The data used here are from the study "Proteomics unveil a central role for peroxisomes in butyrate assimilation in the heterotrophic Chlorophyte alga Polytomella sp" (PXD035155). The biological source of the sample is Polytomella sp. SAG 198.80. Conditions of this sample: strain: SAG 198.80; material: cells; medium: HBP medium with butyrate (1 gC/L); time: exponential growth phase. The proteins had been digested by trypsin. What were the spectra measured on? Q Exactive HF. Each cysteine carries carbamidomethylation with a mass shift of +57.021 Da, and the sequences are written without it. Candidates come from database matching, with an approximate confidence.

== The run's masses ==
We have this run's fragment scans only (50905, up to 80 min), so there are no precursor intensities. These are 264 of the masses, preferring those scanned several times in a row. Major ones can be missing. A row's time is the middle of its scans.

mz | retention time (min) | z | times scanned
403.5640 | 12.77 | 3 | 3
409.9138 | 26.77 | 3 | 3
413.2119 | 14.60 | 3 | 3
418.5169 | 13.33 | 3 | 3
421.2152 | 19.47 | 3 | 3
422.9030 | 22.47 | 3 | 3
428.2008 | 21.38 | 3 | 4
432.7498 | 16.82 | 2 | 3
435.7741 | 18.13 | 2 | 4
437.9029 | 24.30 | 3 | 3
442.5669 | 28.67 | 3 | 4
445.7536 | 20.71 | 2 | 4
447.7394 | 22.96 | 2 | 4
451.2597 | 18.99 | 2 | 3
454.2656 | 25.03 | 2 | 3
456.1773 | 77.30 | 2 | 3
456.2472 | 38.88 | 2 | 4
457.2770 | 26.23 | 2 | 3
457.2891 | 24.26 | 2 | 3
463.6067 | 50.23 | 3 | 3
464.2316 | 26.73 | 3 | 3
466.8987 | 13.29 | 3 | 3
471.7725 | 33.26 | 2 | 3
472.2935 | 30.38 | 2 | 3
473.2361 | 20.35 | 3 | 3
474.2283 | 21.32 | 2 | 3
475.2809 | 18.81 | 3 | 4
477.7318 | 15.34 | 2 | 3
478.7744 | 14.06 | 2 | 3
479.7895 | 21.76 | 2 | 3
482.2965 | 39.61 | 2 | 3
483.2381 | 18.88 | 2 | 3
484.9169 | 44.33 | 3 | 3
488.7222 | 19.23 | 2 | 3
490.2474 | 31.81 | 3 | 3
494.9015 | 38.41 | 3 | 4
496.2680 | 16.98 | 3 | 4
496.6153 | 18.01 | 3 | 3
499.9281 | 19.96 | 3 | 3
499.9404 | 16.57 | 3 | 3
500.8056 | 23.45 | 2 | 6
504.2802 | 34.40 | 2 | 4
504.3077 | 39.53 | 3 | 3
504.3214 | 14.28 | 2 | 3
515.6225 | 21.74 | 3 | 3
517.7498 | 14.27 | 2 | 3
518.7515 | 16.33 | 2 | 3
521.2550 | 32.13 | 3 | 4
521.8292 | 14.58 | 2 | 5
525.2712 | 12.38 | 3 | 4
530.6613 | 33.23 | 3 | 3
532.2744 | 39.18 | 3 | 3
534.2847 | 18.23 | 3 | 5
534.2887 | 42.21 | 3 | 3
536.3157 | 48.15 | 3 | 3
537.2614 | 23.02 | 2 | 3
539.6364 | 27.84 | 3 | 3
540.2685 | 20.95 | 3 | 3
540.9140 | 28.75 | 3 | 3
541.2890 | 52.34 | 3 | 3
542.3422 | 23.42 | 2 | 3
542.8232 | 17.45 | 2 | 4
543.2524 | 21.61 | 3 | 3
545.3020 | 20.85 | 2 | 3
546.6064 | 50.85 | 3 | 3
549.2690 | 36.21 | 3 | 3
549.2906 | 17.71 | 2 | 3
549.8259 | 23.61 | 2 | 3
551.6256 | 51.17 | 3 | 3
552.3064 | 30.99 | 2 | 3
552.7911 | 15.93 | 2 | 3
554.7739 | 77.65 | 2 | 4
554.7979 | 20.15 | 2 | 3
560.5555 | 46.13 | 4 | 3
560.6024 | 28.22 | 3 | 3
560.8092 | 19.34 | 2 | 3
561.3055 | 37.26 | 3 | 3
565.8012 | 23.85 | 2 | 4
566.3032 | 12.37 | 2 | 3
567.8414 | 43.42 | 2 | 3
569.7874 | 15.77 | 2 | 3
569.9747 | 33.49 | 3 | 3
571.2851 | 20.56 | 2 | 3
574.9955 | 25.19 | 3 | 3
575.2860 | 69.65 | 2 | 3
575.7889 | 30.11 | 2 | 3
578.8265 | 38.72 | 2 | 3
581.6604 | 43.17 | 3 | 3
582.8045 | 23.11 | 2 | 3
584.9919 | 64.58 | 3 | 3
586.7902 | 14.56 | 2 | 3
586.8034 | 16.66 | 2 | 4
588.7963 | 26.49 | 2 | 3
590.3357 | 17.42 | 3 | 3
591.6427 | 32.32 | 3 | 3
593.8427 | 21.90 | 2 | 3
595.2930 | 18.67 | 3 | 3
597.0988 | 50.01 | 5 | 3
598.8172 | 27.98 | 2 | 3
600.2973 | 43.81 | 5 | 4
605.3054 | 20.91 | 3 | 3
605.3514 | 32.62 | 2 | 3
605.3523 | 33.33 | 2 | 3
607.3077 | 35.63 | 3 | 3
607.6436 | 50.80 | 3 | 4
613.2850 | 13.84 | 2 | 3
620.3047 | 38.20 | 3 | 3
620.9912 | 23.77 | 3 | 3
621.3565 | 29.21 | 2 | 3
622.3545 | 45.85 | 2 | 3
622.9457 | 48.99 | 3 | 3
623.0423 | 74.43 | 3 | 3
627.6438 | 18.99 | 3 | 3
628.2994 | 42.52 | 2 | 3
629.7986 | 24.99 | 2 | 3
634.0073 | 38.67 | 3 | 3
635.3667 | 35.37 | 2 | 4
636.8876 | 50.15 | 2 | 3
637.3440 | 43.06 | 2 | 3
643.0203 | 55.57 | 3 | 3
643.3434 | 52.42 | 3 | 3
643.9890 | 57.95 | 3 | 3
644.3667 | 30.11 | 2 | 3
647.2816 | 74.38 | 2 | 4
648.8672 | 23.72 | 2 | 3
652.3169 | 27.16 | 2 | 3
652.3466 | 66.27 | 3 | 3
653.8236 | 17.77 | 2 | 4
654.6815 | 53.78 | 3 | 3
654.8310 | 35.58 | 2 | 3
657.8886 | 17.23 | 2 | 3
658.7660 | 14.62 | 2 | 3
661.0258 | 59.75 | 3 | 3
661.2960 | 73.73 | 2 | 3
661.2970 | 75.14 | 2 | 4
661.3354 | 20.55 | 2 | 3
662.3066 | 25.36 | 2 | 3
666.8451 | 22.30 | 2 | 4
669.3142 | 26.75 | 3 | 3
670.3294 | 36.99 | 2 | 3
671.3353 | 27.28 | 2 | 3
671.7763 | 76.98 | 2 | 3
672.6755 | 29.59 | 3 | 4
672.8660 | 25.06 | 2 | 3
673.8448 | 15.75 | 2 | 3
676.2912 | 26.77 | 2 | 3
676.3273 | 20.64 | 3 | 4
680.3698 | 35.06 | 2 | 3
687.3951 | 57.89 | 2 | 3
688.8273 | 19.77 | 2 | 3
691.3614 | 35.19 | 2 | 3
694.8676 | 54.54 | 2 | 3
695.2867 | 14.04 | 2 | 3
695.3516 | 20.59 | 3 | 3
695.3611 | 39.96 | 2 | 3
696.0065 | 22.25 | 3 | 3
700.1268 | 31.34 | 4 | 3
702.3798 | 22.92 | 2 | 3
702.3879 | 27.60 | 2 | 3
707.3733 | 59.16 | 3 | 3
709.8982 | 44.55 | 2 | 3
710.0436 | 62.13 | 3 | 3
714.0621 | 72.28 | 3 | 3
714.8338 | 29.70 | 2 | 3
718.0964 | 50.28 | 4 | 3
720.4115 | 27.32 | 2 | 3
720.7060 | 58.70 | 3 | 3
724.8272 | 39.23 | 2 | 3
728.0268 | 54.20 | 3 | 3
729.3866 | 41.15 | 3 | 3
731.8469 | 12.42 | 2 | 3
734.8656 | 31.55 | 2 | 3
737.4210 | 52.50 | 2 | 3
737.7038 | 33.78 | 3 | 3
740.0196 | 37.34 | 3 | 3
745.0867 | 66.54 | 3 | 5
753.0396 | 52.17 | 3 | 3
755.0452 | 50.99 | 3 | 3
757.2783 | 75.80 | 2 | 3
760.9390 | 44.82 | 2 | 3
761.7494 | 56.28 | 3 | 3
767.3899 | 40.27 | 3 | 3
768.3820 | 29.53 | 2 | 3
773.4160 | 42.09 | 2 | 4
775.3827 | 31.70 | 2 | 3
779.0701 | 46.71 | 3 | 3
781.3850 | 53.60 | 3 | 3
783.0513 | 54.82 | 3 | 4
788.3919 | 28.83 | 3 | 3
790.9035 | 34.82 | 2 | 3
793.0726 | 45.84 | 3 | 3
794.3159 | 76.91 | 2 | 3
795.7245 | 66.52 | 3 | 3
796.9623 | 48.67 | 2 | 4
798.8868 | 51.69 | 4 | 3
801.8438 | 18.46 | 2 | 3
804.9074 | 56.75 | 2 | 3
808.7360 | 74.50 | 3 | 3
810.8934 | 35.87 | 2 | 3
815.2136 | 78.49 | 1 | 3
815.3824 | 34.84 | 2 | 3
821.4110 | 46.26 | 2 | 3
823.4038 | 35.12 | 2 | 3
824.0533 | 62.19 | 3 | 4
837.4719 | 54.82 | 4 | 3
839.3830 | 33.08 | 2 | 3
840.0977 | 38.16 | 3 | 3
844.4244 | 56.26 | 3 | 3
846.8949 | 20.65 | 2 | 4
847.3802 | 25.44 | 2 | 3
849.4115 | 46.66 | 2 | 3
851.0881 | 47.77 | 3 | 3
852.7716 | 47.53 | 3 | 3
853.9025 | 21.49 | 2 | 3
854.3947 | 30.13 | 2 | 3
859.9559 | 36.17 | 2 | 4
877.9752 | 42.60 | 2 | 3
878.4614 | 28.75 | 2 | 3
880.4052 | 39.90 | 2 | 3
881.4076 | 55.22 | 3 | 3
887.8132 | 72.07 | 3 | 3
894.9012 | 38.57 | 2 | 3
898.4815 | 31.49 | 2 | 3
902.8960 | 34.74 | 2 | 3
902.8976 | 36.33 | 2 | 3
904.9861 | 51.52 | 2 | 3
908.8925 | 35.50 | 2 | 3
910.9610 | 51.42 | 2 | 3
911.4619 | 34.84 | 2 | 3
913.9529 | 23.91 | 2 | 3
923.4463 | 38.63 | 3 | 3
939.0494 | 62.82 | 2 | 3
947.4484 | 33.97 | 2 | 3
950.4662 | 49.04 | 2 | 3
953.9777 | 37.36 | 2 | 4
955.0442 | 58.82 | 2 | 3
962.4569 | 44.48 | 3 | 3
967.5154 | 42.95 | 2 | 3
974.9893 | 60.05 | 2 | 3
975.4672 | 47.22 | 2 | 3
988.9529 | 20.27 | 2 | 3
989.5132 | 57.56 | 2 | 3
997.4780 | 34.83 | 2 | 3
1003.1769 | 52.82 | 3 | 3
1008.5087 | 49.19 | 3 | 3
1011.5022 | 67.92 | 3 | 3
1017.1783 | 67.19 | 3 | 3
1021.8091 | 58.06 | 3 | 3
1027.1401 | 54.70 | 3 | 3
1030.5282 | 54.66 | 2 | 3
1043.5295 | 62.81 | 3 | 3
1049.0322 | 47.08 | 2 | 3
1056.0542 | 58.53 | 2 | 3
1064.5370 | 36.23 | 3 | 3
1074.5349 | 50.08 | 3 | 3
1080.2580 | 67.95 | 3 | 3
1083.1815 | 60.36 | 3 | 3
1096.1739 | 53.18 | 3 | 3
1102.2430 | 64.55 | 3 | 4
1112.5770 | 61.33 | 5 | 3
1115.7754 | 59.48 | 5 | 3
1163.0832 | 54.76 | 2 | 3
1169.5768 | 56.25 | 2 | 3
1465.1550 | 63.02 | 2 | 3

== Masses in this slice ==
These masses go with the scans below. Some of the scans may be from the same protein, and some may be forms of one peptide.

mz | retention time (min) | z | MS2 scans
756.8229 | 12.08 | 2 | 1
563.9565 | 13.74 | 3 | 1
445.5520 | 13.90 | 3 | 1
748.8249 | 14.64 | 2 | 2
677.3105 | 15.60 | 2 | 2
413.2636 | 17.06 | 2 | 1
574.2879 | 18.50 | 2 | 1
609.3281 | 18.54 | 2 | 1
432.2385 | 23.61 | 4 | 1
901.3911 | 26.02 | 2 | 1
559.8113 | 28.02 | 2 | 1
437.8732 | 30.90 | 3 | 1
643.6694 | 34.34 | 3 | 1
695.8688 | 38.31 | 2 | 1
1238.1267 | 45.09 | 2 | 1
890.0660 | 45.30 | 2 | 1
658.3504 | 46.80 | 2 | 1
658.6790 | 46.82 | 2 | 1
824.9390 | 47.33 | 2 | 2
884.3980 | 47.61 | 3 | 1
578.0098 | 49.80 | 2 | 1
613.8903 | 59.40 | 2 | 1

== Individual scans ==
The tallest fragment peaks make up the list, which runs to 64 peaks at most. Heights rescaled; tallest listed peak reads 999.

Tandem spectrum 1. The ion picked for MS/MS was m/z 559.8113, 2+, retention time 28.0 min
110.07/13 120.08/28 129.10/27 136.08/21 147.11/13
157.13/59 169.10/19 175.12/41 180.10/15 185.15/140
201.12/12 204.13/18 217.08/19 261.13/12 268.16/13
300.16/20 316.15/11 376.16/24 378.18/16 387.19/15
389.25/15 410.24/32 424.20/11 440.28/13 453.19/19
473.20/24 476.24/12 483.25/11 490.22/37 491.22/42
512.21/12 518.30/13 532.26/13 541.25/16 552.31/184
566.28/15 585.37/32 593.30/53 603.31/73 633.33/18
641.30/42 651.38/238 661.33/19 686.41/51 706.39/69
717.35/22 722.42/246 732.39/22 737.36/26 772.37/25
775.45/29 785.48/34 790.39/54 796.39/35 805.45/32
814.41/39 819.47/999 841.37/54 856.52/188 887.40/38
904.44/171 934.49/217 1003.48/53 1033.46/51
Likeliest peptide: ALDPAVYTLR (99%)
From: Aminotransferase class I/classII large domain-containing protein (PPAR00522_LOCUS736, A0A7S0UML8, Polytomella parva)
Fragment assignments: {"819.47": "y7", "722.42": "y6", "651.38": "y5", "934.49": "y8", "552.31": "y4", "157.13": "a2", "175.12": "y1", "410.24": "y7^2", "136.08": "imm Y", "300.16": "b3", "169.10": "int. PA", "389.25": "y3", "268.16": "int. PAV"}

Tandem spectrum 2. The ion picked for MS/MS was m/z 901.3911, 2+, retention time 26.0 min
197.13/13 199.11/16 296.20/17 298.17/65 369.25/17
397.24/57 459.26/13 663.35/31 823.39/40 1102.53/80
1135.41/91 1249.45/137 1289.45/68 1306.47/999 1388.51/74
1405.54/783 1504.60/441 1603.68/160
Likeliest peptide: unknown

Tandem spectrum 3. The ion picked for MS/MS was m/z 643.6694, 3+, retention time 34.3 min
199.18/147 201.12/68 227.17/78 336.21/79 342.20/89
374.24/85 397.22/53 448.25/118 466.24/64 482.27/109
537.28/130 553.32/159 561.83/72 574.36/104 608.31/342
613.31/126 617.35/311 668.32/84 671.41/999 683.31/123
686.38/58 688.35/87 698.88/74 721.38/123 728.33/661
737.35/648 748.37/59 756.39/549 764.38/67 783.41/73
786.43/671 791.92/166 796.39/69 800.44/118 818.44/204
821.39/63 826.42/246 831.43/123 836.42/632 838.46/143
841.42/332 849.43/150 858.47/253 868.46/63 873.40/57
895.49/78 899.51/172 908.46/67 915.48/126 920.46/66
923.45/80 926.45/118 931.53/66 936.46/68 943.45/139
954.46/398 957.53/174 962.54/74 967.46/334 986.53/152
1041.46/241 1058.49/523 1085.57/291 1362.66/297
Likeliest peptide: LGPGGGKPVAQMVEAFQSR (90%)
From: Aminotransferase class I/classII large domain-containing protein (PPAR00522_LOCUS736, A0A7S0UML8, Polytomella parva)
Fragment assignments: {"737.35": "y6", "836.42": "y7", "608.31": "y5", "967.46": "y8", "1362.66": "y12", "537.28": "y4", "831.43": "y16^2", "688.35": "b15-17^2", "962.54": "b11", "908.46": "y18^2", "397.22": "int. PGGGK"}

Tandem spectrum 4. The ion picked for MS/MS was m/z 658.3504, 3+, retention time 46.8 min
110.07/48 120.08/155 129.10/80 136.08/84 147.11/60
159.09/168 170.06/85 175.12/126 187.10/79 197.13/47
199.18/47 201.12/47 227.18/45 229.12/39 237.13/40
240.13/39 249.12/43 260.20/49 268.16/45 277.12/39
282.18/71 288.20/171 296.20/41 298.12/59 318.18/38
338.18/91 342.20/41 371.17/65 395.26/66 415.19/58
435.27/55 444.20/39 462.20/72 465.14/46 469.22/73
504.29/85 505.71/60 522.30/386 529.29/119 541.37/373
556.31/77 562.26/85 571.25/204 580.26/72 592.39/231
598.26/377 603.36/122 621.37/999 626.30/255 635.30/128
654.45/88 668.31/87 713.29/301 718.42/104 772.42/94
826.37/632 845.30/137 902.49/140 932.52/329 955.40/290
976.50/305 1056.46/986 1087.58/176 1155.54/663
Likeliest peptide: VHTLAVPVVTELDEMYR as its M+1 isotope (99%)
From: Protein transport protein SEC23 (PPAR00522_LOCUS18834, A0A7S0VEV6, Polytomella parva)
Fragment assignments: {"621.37": "b6", "1056.46": "y8", "1155.54": "y9", "826.37": "y6", "522.30": "b5", "598.26": "y4", "713.29": "y5", "955.40": "y7", "175.12": "y1", "603.36": "b6-18", "718.42": "b7", "338.18": "b3", "504.29": "b5-18", "136.08": "imm Y", "469.22": "y3", "395.26": "int. VPVV", "110.07": "imm H", "201.12": "int. VT", "197.13": "int. VP", "268.16": "int. AVP", "296.20": "int. VPV", "237.13": "b2", "229.12": "int. LD"}

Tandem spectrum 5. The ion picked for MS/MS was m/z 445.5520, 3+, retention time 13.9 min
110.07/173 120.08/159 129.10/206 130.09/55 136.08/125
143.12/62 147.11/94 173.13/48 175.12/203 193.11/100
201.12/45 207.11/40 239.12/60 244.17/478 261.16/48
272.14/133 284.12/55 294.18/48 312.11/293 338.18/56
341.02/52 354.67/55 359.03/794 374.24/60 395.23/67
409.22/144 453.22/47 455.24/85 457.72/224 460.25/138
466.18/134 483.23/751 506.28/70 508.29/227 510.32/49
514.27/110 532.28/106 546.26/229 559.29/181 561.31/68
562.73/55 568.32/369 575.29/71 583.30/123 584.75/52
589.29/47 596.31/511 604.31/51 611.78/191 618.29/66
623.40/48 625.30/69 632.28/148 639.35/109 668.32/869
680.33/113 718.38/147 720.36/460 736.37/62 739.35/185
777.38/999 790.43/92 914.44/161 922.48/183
Likeliest peptide: VSSFHGHFFNR (99%)
From: Protein transport protein SEC23 (PPAR00522_LOCUS18834, A0A7S0VEV6, Polytomella parva)
Fragment assignments: {"777.38": "y6", "720.36": "y5", "457.72": "y7^2", "175.12": "y1", "110.07": "imm H", "914.44": "y7", "120.08": "imm F", "583.30": "y4", "618.29": "y10^2"}
Another precursor seems to contribute: RDPNLACVAYR, charge 3, m/z 445.56; its peaks: y2 338.18, y3 409.22, b4 483.23, y4 508.29, b5 596.31, y5 668.32, y6 739.35

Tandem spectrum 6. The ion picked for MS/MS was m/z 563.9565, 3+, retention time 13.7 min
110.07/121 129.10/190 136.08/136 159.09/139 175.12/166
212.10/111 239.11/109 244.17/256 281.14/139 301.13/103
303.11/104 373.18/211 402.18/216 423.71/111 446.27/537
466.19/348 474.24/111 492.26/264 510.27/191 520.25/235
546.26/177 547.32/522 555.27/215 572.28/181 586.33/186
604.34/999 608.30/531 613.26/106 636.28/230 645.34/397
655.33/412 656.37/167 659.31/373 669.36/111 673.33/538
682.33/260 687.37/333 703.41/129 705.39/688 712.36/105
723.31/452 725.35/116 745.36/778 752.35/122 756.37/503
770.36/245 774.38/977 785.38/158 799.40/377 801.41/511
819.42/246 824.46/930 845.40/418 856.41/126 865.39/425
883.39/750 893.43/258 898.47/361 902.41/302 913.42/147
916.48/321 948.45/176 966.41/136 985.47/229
Likeliest peptide: TGITHYTPNTGTSALR (99%)
From: Aminotransferase class I/classII large domain-containing protein (PPAR00522_LOCUS736, A0A7S0UML8, Polytomella parva)
Fragment assignments: {"604.34": "y6", "774.38": "b7", "705.39": "y7", "673.33": "b6", "446.27": "y4", "547.32": "y5", "801.41": "y8-18", "756.37": "b7-18", "655.33": "b6-18", "645.34": "a6", "898.47": "y9-18", "687.37": "y7-18", "916.48": "y9", "492.26": "b5-18", "244.17": "a3", "819.42": "y8", "985.47": "b9", "402.18": "int. THY", "510.27": "b5", "586.33": "y6-18", "572.28": "b11^2", "175.12": "y1", "136.08": "imm Y", "110.07": "imm H", "212.10": "int. PN", "239.11": "int. TH", "301.13": "int. HY"}

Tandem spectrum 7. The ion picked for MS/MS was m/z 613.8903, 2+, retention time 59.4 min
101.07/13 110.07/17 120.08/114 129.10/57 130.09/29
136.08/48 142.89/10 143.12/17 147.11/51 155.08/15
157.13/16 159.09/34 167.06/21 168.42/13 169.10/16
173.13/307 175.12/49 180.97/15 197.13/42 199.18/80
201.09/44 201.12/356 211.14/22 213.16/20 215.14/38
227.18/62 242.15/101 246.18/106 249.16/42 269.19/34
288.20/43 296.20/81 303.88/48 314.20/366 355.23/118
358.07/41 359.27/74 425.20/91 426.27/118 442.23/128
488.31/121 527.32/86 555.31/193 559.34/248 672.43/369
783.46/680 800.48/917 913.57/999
Likeliest peptide: SLLLQLAEIVK (99%)
From: Aminotransferase class I/classII large domain-containing protein (PPAR00522_LOCUS736, A0A7S0UML8, Polytomella parva)
Fragment assignments: {"913.57": "y8", "800.48": "y7", "783.46": "y7-17", "672.43": "y6", "201.12": "b2", "173.13": "a2", "559.34": "y5", "442.23": "int. QLAE", "488.31": "y4", "426.27": "int. LQLA", "355.23": "int. LLQ", "246.18": "y2", "242.15": "int. LQ", "296.20": "b3-18", "199.18": "int. LL-28", "359.27": "y3", "227.18": "int. LL", "129.10": "y1-18", "147.11": "y1", "201.09": "int. AE", "130.09": "y1-17", "213.16": "int. IV", "101.07": "imm Q"}

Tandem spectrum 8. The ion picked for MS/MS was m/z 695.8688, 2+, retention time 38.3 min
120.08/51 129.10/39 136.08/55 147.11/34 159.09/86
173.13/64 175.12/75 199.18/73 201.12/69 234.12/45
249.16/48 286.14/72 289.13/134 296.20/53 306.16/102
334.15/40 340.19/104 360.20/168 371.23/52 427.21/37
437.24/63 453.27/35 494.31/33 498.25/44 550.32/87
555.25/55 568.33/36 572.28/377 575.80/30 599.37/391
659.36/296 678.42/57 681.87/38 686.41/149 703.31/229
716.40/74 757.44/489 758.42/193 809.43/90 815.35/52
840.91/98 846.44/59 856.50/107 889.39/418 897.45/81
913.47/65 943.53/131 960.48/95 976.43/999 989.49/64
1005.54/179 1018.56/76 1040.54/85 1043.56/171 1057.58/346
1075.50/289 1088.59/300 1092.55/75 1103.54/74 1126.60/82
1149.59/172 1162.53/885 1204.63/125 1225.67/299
Likeliest peptide: WFNSVASPELIK (99%)
From: Oxysterol-binding protein (PPAR00522_LOCUS22186, A0A7S0VRR3, Polytomella parva)
Fragment assignments: {"757.44": "y7", "599.37": "y5", "1057.58": "y10", "686.41": "y6", "943.53": "y9", "1204.63": "y11", "856.50": "y8", "340.19": "int. PEL", "306.16": "a2", "159.09": "imm W", "120.08": "imm F", "334.15": "b2", "129.10": "y1-18", "427.21": "int. SPEL", "453.27": "int. PELI", "147.11": "y1"}

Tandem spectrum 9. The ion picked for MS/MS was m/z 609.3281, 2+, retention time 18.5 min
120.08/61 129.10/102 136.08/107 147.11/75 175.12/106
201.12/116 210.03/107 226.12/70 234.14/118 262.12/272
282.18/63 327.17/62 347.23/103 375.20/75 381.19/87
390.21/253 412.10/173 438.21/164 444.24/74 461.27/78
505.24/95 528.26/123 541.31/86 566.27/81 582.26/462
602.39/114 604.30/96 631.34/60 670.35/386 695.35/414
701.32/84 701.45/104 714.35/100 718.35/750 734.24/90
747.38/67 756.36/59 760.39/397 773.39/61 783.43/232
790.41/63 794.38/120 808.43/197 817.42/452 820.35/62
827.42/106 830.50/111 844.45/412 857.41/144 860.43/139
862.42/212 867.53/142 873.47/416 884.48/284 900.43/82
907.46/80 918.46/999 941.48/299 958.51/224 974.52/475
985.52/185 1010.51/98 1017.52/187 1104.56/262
Likeliest peptide: ISVTVNVDGTGR (99%)
From: Imidazoleglycerol-phosphate dehydratase (PPAR00522_LOCUS21586, A0A7S0YSW3, Polytomella parva)
Fragment assignments: {"918.46": "y9", "718.35": "y7", "817.42": "y8", "1104.56": "y11", "390.21": "y4", "201.12": "b2", "175.12": "y1", "604.30": "y6", "505.24": "y5", "701.32": "y7-17", "282.18": "b3-18"}

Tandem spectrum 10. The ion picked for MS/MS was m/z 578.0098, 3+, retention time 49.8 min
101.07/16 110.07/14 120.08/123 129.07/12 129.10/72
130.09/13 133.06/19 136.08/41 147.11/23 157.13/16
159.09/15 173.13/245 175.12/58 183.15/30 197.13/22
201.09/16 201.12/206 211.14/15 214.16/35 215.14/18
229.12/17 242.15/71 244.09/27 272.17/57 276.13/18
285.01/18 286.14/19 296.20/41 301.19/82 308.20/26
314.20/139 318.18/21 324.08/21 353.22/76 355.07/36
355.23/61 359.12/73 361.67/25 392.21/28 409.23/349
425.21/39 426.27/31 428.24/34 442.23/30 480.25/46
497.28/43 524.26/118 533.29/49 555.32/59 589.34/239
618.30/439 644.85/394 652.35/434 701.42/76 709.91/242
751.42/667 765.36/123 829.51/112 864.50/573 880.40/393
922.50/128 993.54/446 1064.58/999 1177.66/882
Against scan 7, the neutral mass is about 505.24 Da heavier. Shared peaks include scan 7's b2. Shifted by that mass: that scan's y1 to 652.35 (y5 here), y2 to 751.42 (y6 here), y3 to 864.50 (y7 here), y4 to 993.54 (y8 here), y5 to 1064.58 (y9 here).
Likeliest peptide: SLLLQLAEIVKDHPR (99%)
From: Aminotransferase class I/classII large domain-containing protein (PPAR00522_LOCUS736, A0A7S0UML8, Polytomella parva)
Fragment assignments: {"1064.58": "y9", "1177.66": "y10", "751.42": "y6", "864.50": "y7", "993.54": "y8", "652.35": "y5", "644.85": "y11-17^2", "409.23": "y3", "173.13": "a2", "709.91": "y12^2", "589.34": "y10^2", "201.12": "b2", "524.26": "y4", "242.15": "int. LQ", "355.23": "int. LLQ", "175.12": "y1", "272.17": "y2", "497.28": "y8^2", "296.20": "b3-18", "214.16": "int. LQ-28", "426.27": "int. LQLA", "392.21": "y3-17", "201.09": "int. AE", "101.07": "imm Q", "110.07": "imm H"}

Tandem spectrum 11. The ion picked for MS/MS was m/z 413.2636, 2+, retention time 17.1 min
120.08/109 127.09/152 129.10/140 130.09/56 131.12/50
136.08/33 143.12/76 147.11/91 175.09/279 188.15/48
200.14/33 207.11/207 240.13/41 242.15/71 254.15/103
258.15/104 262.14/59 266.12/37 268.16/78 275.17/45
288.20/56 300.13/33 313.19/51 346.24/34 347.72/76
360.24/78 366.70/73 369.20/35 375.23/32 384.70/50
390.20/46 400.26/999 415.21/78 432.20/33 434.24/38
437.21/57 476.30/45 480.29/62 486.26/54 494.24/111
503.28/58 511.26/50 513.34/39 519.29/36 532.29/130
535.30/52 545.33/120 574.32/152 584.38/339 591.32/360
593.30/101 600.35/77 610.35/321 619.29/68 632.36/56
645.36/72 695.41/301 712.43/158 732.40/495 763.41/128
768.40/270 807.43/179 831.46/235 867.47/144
Likeliest peptide: LQAIPGVK (99%)
From: Aminotransferase class I/classII large domain-containing protein (PPAR00522_LOCUS736, A0A7S0UML8, Polytomella parva)
Fragment assignments: {"400.26": "y4", "584.38": "y6", "695.41": "y7-17", "712.43": "y7", "129.10": "y1-18", "254.15": "int. PGV", "147.11": "y1", "242.15": "b2", "130.09": "y1-17", "313.19": "b3", "513.34": "y5"}

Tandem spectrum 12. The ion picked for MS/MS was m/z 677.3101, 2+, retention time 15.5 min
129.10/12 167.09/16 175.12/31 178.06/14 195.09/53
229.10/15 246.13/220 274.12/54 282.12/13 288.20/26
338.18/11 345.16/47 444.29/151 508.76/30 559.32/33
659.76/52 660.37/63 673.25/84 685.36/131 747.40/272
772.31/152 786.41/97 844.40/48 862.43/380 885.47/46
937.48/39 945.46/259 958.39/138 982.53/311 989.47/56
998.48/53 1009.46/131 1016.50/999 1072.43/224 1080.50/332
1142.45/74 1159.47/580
Likeliest peptide: no peptide assigned

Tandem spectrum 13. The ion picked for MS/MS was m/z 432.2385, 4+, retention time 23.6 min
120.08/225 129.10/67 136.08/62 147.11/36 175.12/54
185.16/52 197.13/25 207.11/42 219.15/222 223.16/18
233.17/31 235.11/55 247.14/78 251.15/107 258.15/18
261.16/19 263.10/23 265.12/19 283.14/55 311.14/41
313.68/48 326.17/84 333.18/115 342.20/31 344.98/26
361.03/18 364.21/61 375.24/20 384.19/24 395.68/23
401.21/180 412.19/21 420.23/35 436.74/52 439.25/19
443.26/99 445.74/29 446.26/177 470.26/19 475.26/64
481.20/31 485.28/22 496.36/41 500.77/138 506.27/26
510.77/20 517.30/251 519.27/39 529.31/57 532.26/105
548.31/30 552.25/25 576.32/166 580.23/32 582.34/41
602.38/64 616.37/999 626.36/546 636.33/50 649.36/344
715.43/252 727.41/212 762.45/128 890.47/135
Likeliest peptide: LHPVEIFYTPKPER (99%)
From: RNA helicase (PPAR00522_LOCUS7690, A0A7S0UT96, Polytomella parva)
Fragment assignments: {"626.36": "y5", "120.08": "imm F", "727.41": "y6", "401.21": "y3", "576.32": "b5", "890.47": "y7", "251.15": "b2", "326.17": "int. PVE", "136.08": "imm Y", "364.21": "y6^2", "529.31": "y4", "175.12": "y1", "436.74": "y7-18^2", "313.68": "y5^2", "519.27": "y8^2", "548.31": "a5", "445.74": "y7^2", "384.19": "y3-17", "439.25": "int. PVEI", "223.16": "a2"}
Another precursor seems to contribute: FVVALGEK, charge 2, m/z 431.76; its peaks: y1 147.11, b2 247.14, y3 333.18, y4 446.26, y5 517.30, y6 616.37, y7 715.43

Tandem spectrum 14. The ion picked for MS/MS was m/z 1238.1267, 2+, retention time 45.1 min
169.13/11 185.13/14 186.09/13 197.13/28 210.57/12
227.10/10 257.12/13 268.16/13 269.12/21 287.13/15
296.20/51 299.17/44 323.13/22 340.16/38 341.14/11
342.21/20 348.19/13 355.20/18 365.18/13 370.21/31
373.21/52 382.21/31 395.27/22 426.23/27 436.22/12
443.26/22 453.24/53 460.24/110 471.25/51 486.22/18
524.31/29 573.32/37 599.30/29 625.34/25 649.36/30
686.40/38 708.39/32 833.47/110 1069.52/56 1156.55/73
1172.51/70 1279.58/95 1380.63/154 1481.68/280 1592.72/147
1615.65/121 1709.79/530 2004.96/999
Likeliest peptide: LANATPVVVETTSDEDFLLSPEK (99%)
From: Aminotransferase class I/classII large domain-containing protein (PPAR00522_LOCUS736, A0A7S0UML8, Polytomella parva)
Fragment assignments: {"1709.79": "y15", "1481.68": "y13", "1380.63": "y12", "1592.72": "y14-18", "833.47": "y7", "460.24": "y4", "453.24": "b5-18", "373.21": "y3", "296.20": "int. PVV", "471.25": "b5", "299.17": "b3", "686.40": "y6", "573.32": "y5", "370.21": "b4", "649.36": "b7-18", "524.31": "int. PVVVE", "197.13": "int. PV", "443.26": "a5", "269.12": "int. NAT-18", "342.21": "a4", "355.20": "y3-18", "287.13": "int. NAT", "185.13": "b2", "257.12": "int. ANA", "186.09": "int. AN", "169.13": "int. PV-28", "227.10": "int. PE"}

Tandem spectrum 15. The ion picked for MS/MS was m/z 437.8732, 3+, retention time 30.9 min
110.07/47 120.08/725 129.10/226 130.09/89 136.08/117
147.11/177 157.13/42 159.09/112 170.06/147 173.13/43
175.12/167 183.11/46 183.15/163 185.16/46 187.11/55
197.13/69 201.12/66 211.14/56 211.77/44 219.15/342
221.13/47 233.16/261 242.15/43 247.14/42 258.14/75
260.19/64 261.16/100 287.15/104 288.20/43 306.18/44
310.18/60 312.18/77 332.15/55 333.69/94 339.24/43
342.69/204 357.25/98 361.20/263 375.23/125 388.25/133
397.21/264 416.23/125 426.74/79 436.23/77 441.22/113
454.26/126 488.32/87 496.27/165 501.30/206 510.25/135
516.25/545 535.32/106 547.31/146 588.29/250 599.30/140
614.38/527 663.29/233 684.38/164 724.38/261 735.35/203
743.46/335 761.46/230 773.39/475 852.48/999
Likeliest peptide: FLDNSFFEHR (80%)
From: Transmembrane 9 superfamily member (PPAR00522_LOCUS1035, A0A7S0Y7L3, Polytomella parva), if the peptide is right
Fragment assignments: {"120.08": "imm F", "233.16": "a2", "588.29": "y4", "735.35": "y5", "175.12": "y1", "441.22": "y3", "261.16": "b2", "312.18": "y2", "110.07": "imm H"}

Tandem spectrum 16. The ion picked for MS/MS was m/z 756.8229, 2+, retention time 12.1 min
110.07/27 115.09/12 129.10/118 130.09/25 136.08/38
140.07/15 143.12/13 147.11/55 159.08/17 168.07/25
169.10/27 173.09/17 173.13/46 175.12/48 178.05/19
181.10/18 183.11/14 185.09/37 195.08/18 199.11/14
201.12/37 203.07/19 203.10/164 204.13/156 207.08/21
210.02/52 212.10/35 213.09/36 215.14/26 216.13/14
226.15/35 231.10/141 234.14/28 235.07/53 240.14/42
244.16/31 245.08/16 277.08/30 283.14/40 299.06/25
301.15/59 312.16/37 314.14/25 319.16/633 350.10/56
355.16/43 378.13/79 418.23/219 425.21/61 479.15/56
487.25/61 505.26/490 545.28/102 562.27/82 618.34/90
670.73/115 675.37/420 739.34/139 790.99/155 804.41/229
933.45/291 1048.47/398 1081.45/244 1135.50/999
Likeliest peptide: TEM(ox)SDEEGLSVN(deam)GK (99%)
From: Oxysterol-binding protein (PPAR00522_LOCUS22186, A0A7S0VRR3, Polytomella parva)
Fragment assignments: {"1135.50": "y11", "319.16": "y3", "505.26": "y5", "675.37": "y7", "1048.47": "y10", "933.45": "y9", "804.41": "y8", "418.23": "y4", "203.10": "a2", "204.13": "y2", "231.10": "b2", "129.10": "y1-18", "618.34": "y6", "378.13": "b3", "487.25": "y5-18", "301.15": "y3-18", "350.10": "int. M(ox)SD", "479.15": "int. EM(ox)SD", "147.11": "y1", "235.07": "int. M(ox)S", "173.13": "int. LS-28", "201.12": "int. LS", "213.09": "b2-18", "277.08": "int. EM(ox)", "130.09": "y1-17", "314.14": "b3-64", "207.08": "int. M(ox)S-28", "203.07": "int. SD", "245.08": "int. DE", "183.11": "int. LS-18"}

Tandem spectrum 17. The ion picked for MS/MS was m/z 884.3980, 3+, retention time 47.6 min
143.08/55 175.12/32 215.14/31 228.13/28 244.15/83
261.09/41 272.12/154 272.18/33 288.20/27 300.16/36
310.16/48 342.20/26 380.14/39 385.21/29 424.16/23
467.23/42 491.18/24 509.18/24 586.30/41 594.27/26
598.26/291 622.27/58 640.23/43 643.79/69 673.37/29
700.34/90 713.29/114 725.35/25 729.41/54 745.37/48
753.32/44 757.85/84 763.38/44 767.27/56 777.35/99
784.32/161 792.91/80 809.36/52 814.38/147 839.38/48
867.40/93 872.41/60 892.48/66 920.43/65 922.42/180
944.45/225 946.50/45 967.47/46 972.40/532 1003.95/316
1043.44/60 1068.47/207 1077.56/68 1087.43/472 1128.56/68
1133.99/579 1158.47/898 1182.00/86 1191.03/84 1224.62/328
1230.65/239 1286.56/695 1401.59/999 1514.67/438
Likeliest peptide: AAEIMEYTDLLDKADSTADMYER (99%)
From: Oxysterol-binding protein (PPAR00522_LOCUS22186, A0A7S0VRR3, Polytomella parva)
Fragment assignments: {"1401.59": "y12", "1158.47": "y10", "1286.56": "y11", "1133.99": "y19^2", "972.40": "y8", "1087.43": "y9", "1514.67": "y13", "1003.95": "y17^2", "598.26": "y4", "1068.47": "y18^2", "922.42": "y16^2", "784.32": "y6", "272.12": "b3", "814.38": "y14^2", "713.29": "y5", "757.85": "y13^2", "643.79": "y11^2", "143.08": "b2", "467.23": "y3", "261.09": "int. ME", "380.14": "int. YTD", "175.12": "y1", "385.21": "b4", "342.20": "int. DLL", "424.16": "int. MEY"}

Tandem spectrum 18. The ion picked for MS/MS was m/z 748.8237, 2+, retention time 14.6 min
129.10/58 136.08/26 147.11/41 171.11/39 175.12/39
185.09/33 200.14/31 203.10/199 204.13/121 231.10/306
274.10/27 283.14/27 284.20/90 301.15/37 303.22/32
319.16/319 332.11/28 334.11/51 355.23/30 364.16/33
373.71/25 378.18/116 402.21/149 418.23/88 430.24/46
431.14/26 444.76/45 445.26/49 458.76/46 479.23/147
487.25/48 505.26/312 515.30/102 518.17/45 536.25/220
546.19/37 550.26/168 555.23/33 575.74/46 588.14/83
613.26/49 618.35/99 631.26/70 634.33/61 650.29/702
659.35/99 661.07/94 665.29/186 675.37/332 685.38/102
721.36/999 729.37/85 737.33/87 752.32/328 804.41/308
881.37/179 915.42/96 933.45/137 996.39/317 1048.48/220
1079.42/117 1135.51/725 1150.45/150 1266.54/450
Against scan 16, the neutral mass is about 16.00 Da lighter. Shared peaks include that scan's y4, y5, y6, y7, y8, y9, y10 and y11.
Likeliest peptide: TEMSDEEGLSVN(deam)GK (99%)
From: Oxysterol-binding protein (PPAR00522_LOCUS22186, A0A7S0VRR3, Polytomella parva)
Fragment assignments: {"1135.51": "y11", "1266.54": "y12", "675.37": "y7", "319.16": "y3", "505.26": "y5", "804.41": "y8", "231.10": "b2", "1048.48": "y10", "203.10": "a2", "933.45": "y9", "204.13": "y2", "1079.42": "b10", "618.35": "y6", "418.23": "y4", "129.10": "y1-18", "334.11": "int. MSD", "487.25": "y5-18", "147.11": "y1", "171.11": "int. GL", "546.19": "b5-18", "301.15": "y3-18", "332.11": "int. SDE", "431.14": "int. DEEG"}

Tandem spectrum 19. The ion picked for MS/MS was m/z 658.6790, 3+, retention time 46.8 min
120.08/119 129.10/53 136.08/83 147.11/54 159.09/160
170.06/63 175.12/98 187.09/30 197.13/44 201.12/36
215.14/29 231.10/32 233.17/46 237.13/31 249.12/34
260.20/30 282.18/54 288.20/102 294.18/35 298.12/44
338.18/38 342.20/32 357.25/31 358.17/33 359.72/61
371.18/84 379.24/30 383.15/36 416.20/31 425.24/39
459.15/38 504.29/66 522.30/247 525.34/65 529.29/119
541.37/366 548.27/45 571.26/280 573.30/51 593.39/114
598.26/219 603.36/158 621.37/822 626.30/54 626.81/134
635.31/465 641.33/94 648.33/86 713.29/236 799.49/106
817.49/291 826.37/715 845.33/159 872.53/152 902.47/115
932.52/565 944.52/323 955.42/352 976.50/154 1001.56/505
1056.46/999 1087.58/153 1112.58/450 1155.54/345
Likeliest peptide: VHTLAVPVVTELDEMYR as its M+2 isotope (99%)
From: Protein transport protein SEC23 (PPAR00522_LOCUS18834, A0A7S0VEV6, Polytomella parva)
Fragment assignments: {"1056.46": "y8", "621.37": "b6", "826.37": "y6", "955.42": "y7", "1155.54": "y9", "817.49": "b8", "522.30": "b5", "713.29": "y5", "598.26": "y4", "603.36": "b6-18", "799.49": "b8-18", "175.12": "y1", "136.08": "imm Y", "504.29": "b5-18", "359.72": "b7^2", "197.13": "int. VP", "338.18": "b3", "201.12": "int. VT", "231.10": "int. TE", "237.13": "b2", "215.14": "int. TL"}

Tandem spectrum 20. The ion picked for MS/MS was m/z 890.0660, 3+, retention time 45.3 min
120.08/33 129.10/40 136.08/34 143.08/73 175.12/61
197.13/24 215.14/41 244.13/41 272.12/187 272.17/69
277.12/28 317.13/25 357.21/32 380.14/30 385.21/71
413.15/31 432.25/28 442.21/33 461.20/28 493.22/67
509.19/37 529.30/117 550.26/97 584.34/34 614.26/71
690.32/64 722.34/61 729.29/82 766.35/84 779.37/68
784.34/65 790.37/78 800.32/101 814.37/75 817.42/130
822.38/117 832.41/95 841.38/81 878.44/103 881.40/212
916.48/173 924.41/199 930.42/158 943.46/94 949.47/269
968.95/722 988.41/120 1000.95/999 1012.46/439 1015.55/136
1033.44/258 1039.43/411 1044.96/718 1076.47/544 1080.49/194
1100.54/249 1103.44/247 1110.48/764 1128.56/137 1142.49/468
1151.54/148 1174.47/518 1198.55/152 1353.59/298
Likeliest peptide: AAEIMEYTDLLDKADSTADM(ox)YER as its M+1 isotope (99%)
From: Oxysterol-binding protein (PPAR00522_LOCUS22186, A0A7S0VRR3, Polytomella parva)
Fragment assignments: {"1110.48": "y10-64", "1076.47": "y18^2", "1174.47": "y10", "1039.43": "y9-64", "1353.59": "y12-64", "1103.44": "y9", "924.41": "y8-64", "272.12": "b3", "930.42": "y16^2", "988.41": "y8", "822.38": "y14^2", "800.32": "y6", "550.26": "y4-64", "729.29": "y5", "143.08": "b2", "614.26": "y4", "385.21": "b4", "175.12": "y1", "244.13": "a3", "509.19": "int. EYTD", "136.08": "imm Y", "357.21": "a4", "380.14": "int. YTD"}

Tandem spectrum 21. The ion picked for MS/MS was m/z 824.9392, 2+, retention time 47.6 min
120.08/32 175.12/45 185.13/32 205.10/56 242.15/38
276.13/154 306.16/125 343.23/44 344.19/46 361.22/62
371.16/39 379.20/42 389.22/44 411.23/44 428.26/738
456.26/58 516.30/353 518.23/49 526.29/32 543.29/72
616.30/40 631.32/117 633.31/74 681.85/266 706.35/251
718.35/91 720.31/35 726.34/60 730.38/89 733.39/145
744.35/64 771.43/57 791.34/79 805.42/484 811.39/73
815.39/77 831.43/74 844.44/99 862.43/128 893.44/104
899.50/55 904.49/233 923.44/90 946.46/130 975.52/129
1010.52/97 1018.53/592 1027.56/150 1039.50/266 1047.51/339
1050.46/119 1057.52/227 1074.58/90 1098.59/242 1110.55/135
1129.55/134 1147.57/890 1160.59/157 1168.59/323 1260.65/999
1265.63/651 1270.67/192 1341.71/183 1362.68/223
Likeliest peptide: LATPPGAFYVLPDMR as its M+1 isotope (90%)
From: Aminotransferase class I/classII large domain-containing protein (PPAR00522_LOCUS736, A0A7S0UML8, Polytomella parva)
Fragment assignments: {"1265.63": "y11", "1168.59": "y10", "681.85": "y12^2", "1362.68": "y12", "306.16": "y2", "631.32": "y5", "893.44": "y7", "730.38": "y6", "633.31": "y11^2", "518.23": "y4", "175.12": "y1", "185.13": "b2", "120.08": "imm F"}

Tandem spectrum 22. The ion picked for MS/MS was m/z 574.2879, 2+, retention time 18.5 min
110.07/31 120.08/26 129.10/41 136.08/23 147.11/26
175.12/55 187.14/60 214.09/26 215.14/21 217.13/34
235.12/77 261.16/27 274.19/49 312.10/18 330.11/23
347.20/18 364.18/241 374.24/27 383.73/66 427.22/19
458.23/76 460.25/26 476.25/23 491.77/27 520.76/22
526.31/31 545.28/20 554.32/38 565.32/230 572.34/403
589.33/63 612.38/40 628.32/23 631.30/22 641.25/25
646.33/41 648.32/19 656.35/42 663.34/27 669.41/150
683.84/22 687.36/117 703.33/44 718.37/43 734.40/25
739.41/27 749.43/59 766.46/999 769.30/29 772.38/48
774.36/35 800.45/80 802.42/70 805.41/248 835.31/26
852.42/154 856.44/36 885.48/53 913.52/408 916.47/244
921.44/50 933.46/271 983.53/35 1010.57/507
Likeliest peptide: ESMIDPTLNK (90%)
From: RNA helicase (PPAR00522_LOCUS7690, A0A7S0UT96, Polytomella parva)
Fragment assignments: {"572.34": "y5", "687.36": "y6", "800.45": "y7", "129.10": "y1-18", "261.16": "y2", "374.24": "y3", "147.11": "y1", "330.11": "b3-18"}
Another precursor seems to contribute: HPFPGPGLAVR, charge 2, m/z 574.32; its peaks: y1 175.12, b2 235.12, y2 274.19, y6 612.38, y7 669.41, y8 766.46, y9 913.52, y10 1010.57

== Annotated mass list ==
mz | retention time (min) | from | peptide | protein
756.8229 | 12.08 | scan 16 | TEM(ox)SDEEGLSVN(deam)GK | Oxysterol-binding protein (A0A7S0VRR3)
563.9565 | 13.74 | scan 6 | TGITHYTPNTGTSALR | Aminotransferase class I/classII large domain-containing protein (A0A7S0UML8)
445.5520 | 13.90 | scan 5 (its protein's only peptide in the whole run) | VSSFHGHFFNR | Protein transport protein SEC23 (A0A7S0VEV6) (rests on one peptide)
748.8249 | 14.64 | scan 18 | TEMSDEEGLSVN(deam)GK | Oxysterol-binding protein (A0A7S0VRR3)
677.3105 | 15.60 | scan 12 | unlabelled | -
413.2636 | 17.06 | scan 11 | LQAIPGVK | Aminotransferase class I/classII large domain-containing protein (A0A7S0UML8)
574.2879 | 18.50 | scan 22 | ESMIDPTLNK | RNA helicase (A0A7S0UT96)
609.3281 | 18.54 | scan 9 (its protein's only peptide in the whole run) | ISVTVNVDGTGR | Imidazoleglycerol-phosphate dehydratase (A0A7S0YSW3) (rests on one peptide)
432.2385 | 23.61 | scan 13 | LHPVEIFYTPKPER | RNA helicase (A0A7S0UT96)
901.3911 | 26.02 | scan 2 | unlabelled | -
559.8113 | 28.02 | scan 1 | ALDPAVYTLR | Aminotransferase class I/classII large domain-containing protein (A0A7S0UML8)
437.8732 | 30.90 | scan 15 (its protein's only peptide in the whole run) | FLDNSFFEHR (uncertain) | Transmembrane 9 superfamily member (A0A7S0Y7L3), if the peptide is right (rests on one peptide)
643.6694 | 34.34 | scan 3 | LGPGGGKPVAQMVEAFQSR | Aminotransferase class I/classII large domain-containing protein (A0A7S0UML8)
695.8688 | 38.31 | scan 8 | WFNSVASPELIK | Oxysterol-binding protein (A0A7S0VRR3)
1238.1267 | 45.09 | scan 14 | LANATPVVVETTSDEDFLLSPEK | Aminotransferase class I/classII large domain-containing protein (A0A7S0UML8)
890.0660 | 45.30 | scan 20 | AAEIMEYTDLLDKADSTADM(ox)YER as its M+1 isotope | Oxysterol-binding protein (A0A7S0VRR3)
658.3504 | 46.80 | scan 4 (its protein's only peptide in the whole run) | VHTLAVPVVTELDEMYR as its M+1 isotope | Protein transport protein SEC23 (A0A7S0VEV6) (rests on one peptide)
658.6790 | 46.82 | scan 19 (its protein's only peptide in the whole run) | VHTLAVPVVTELDEMYR as its M+2 isotope | Protein transport protein SEC23 (A0A7S0VEV6) (rests on one peptide)
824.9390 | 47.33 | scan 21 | LATPPGAFYVLPDMR as its M+1 isotope | Aminotransferase class I/classII large domain-containing protein (A0A7S0UML8)
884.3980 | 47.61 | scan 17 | AAEIMEYTDLLDKADSTADMYER | Oxysterol-binding protein (A0A7S0VRR3)
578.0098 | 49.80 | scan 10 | SLLLQLAEIVKDHPR | Aminotransferase class I/classII large domain-containing protein (A0A7S0UML8)
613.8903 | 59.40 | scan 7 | SLLLQLAEIVK | Aminotransferase class I/classII large domain-containing protein (A0A7S0UML8)

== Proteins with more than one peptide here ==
- Scans 1, 3, 6, 7, 10, 11, 14 and 21: 8 peptides of Aminotransferase class I/classII large domain-containing protein (PPAR00522_LOCUS736, A0A7S0UML8, Polytomella parva). These scans cover residues 105-120, 180-202, 230-244, 331-349, 357-379 and 445-454 of its 456 residues.
- Scans 4, 5 and 19: 2 peptides of Protein transport protein SEC23 (PPAR00522_LOCUS18834, A0A7S0VEV6, Polytomella parva). These scans cover residues 409-419 and 470-486 of its 829 residues.
- Scans 8, 16, 17, 18 and 20: 3 peptides of Oxysterol-binding protein (PPAR00522_LOCUS22186, A0A7S0VRR3, Polytomella parva). These scans cover residues 99-121, 394-405 and 428-441 of its 459 residues.
- Scans 13 and 22: 2 peptides of RNA helicase (PPAR00522_LOCUS7690, A0A7S0UT96, Polytomella parva). These scans cover residues 146-155 and 218-231 of its 701 residues.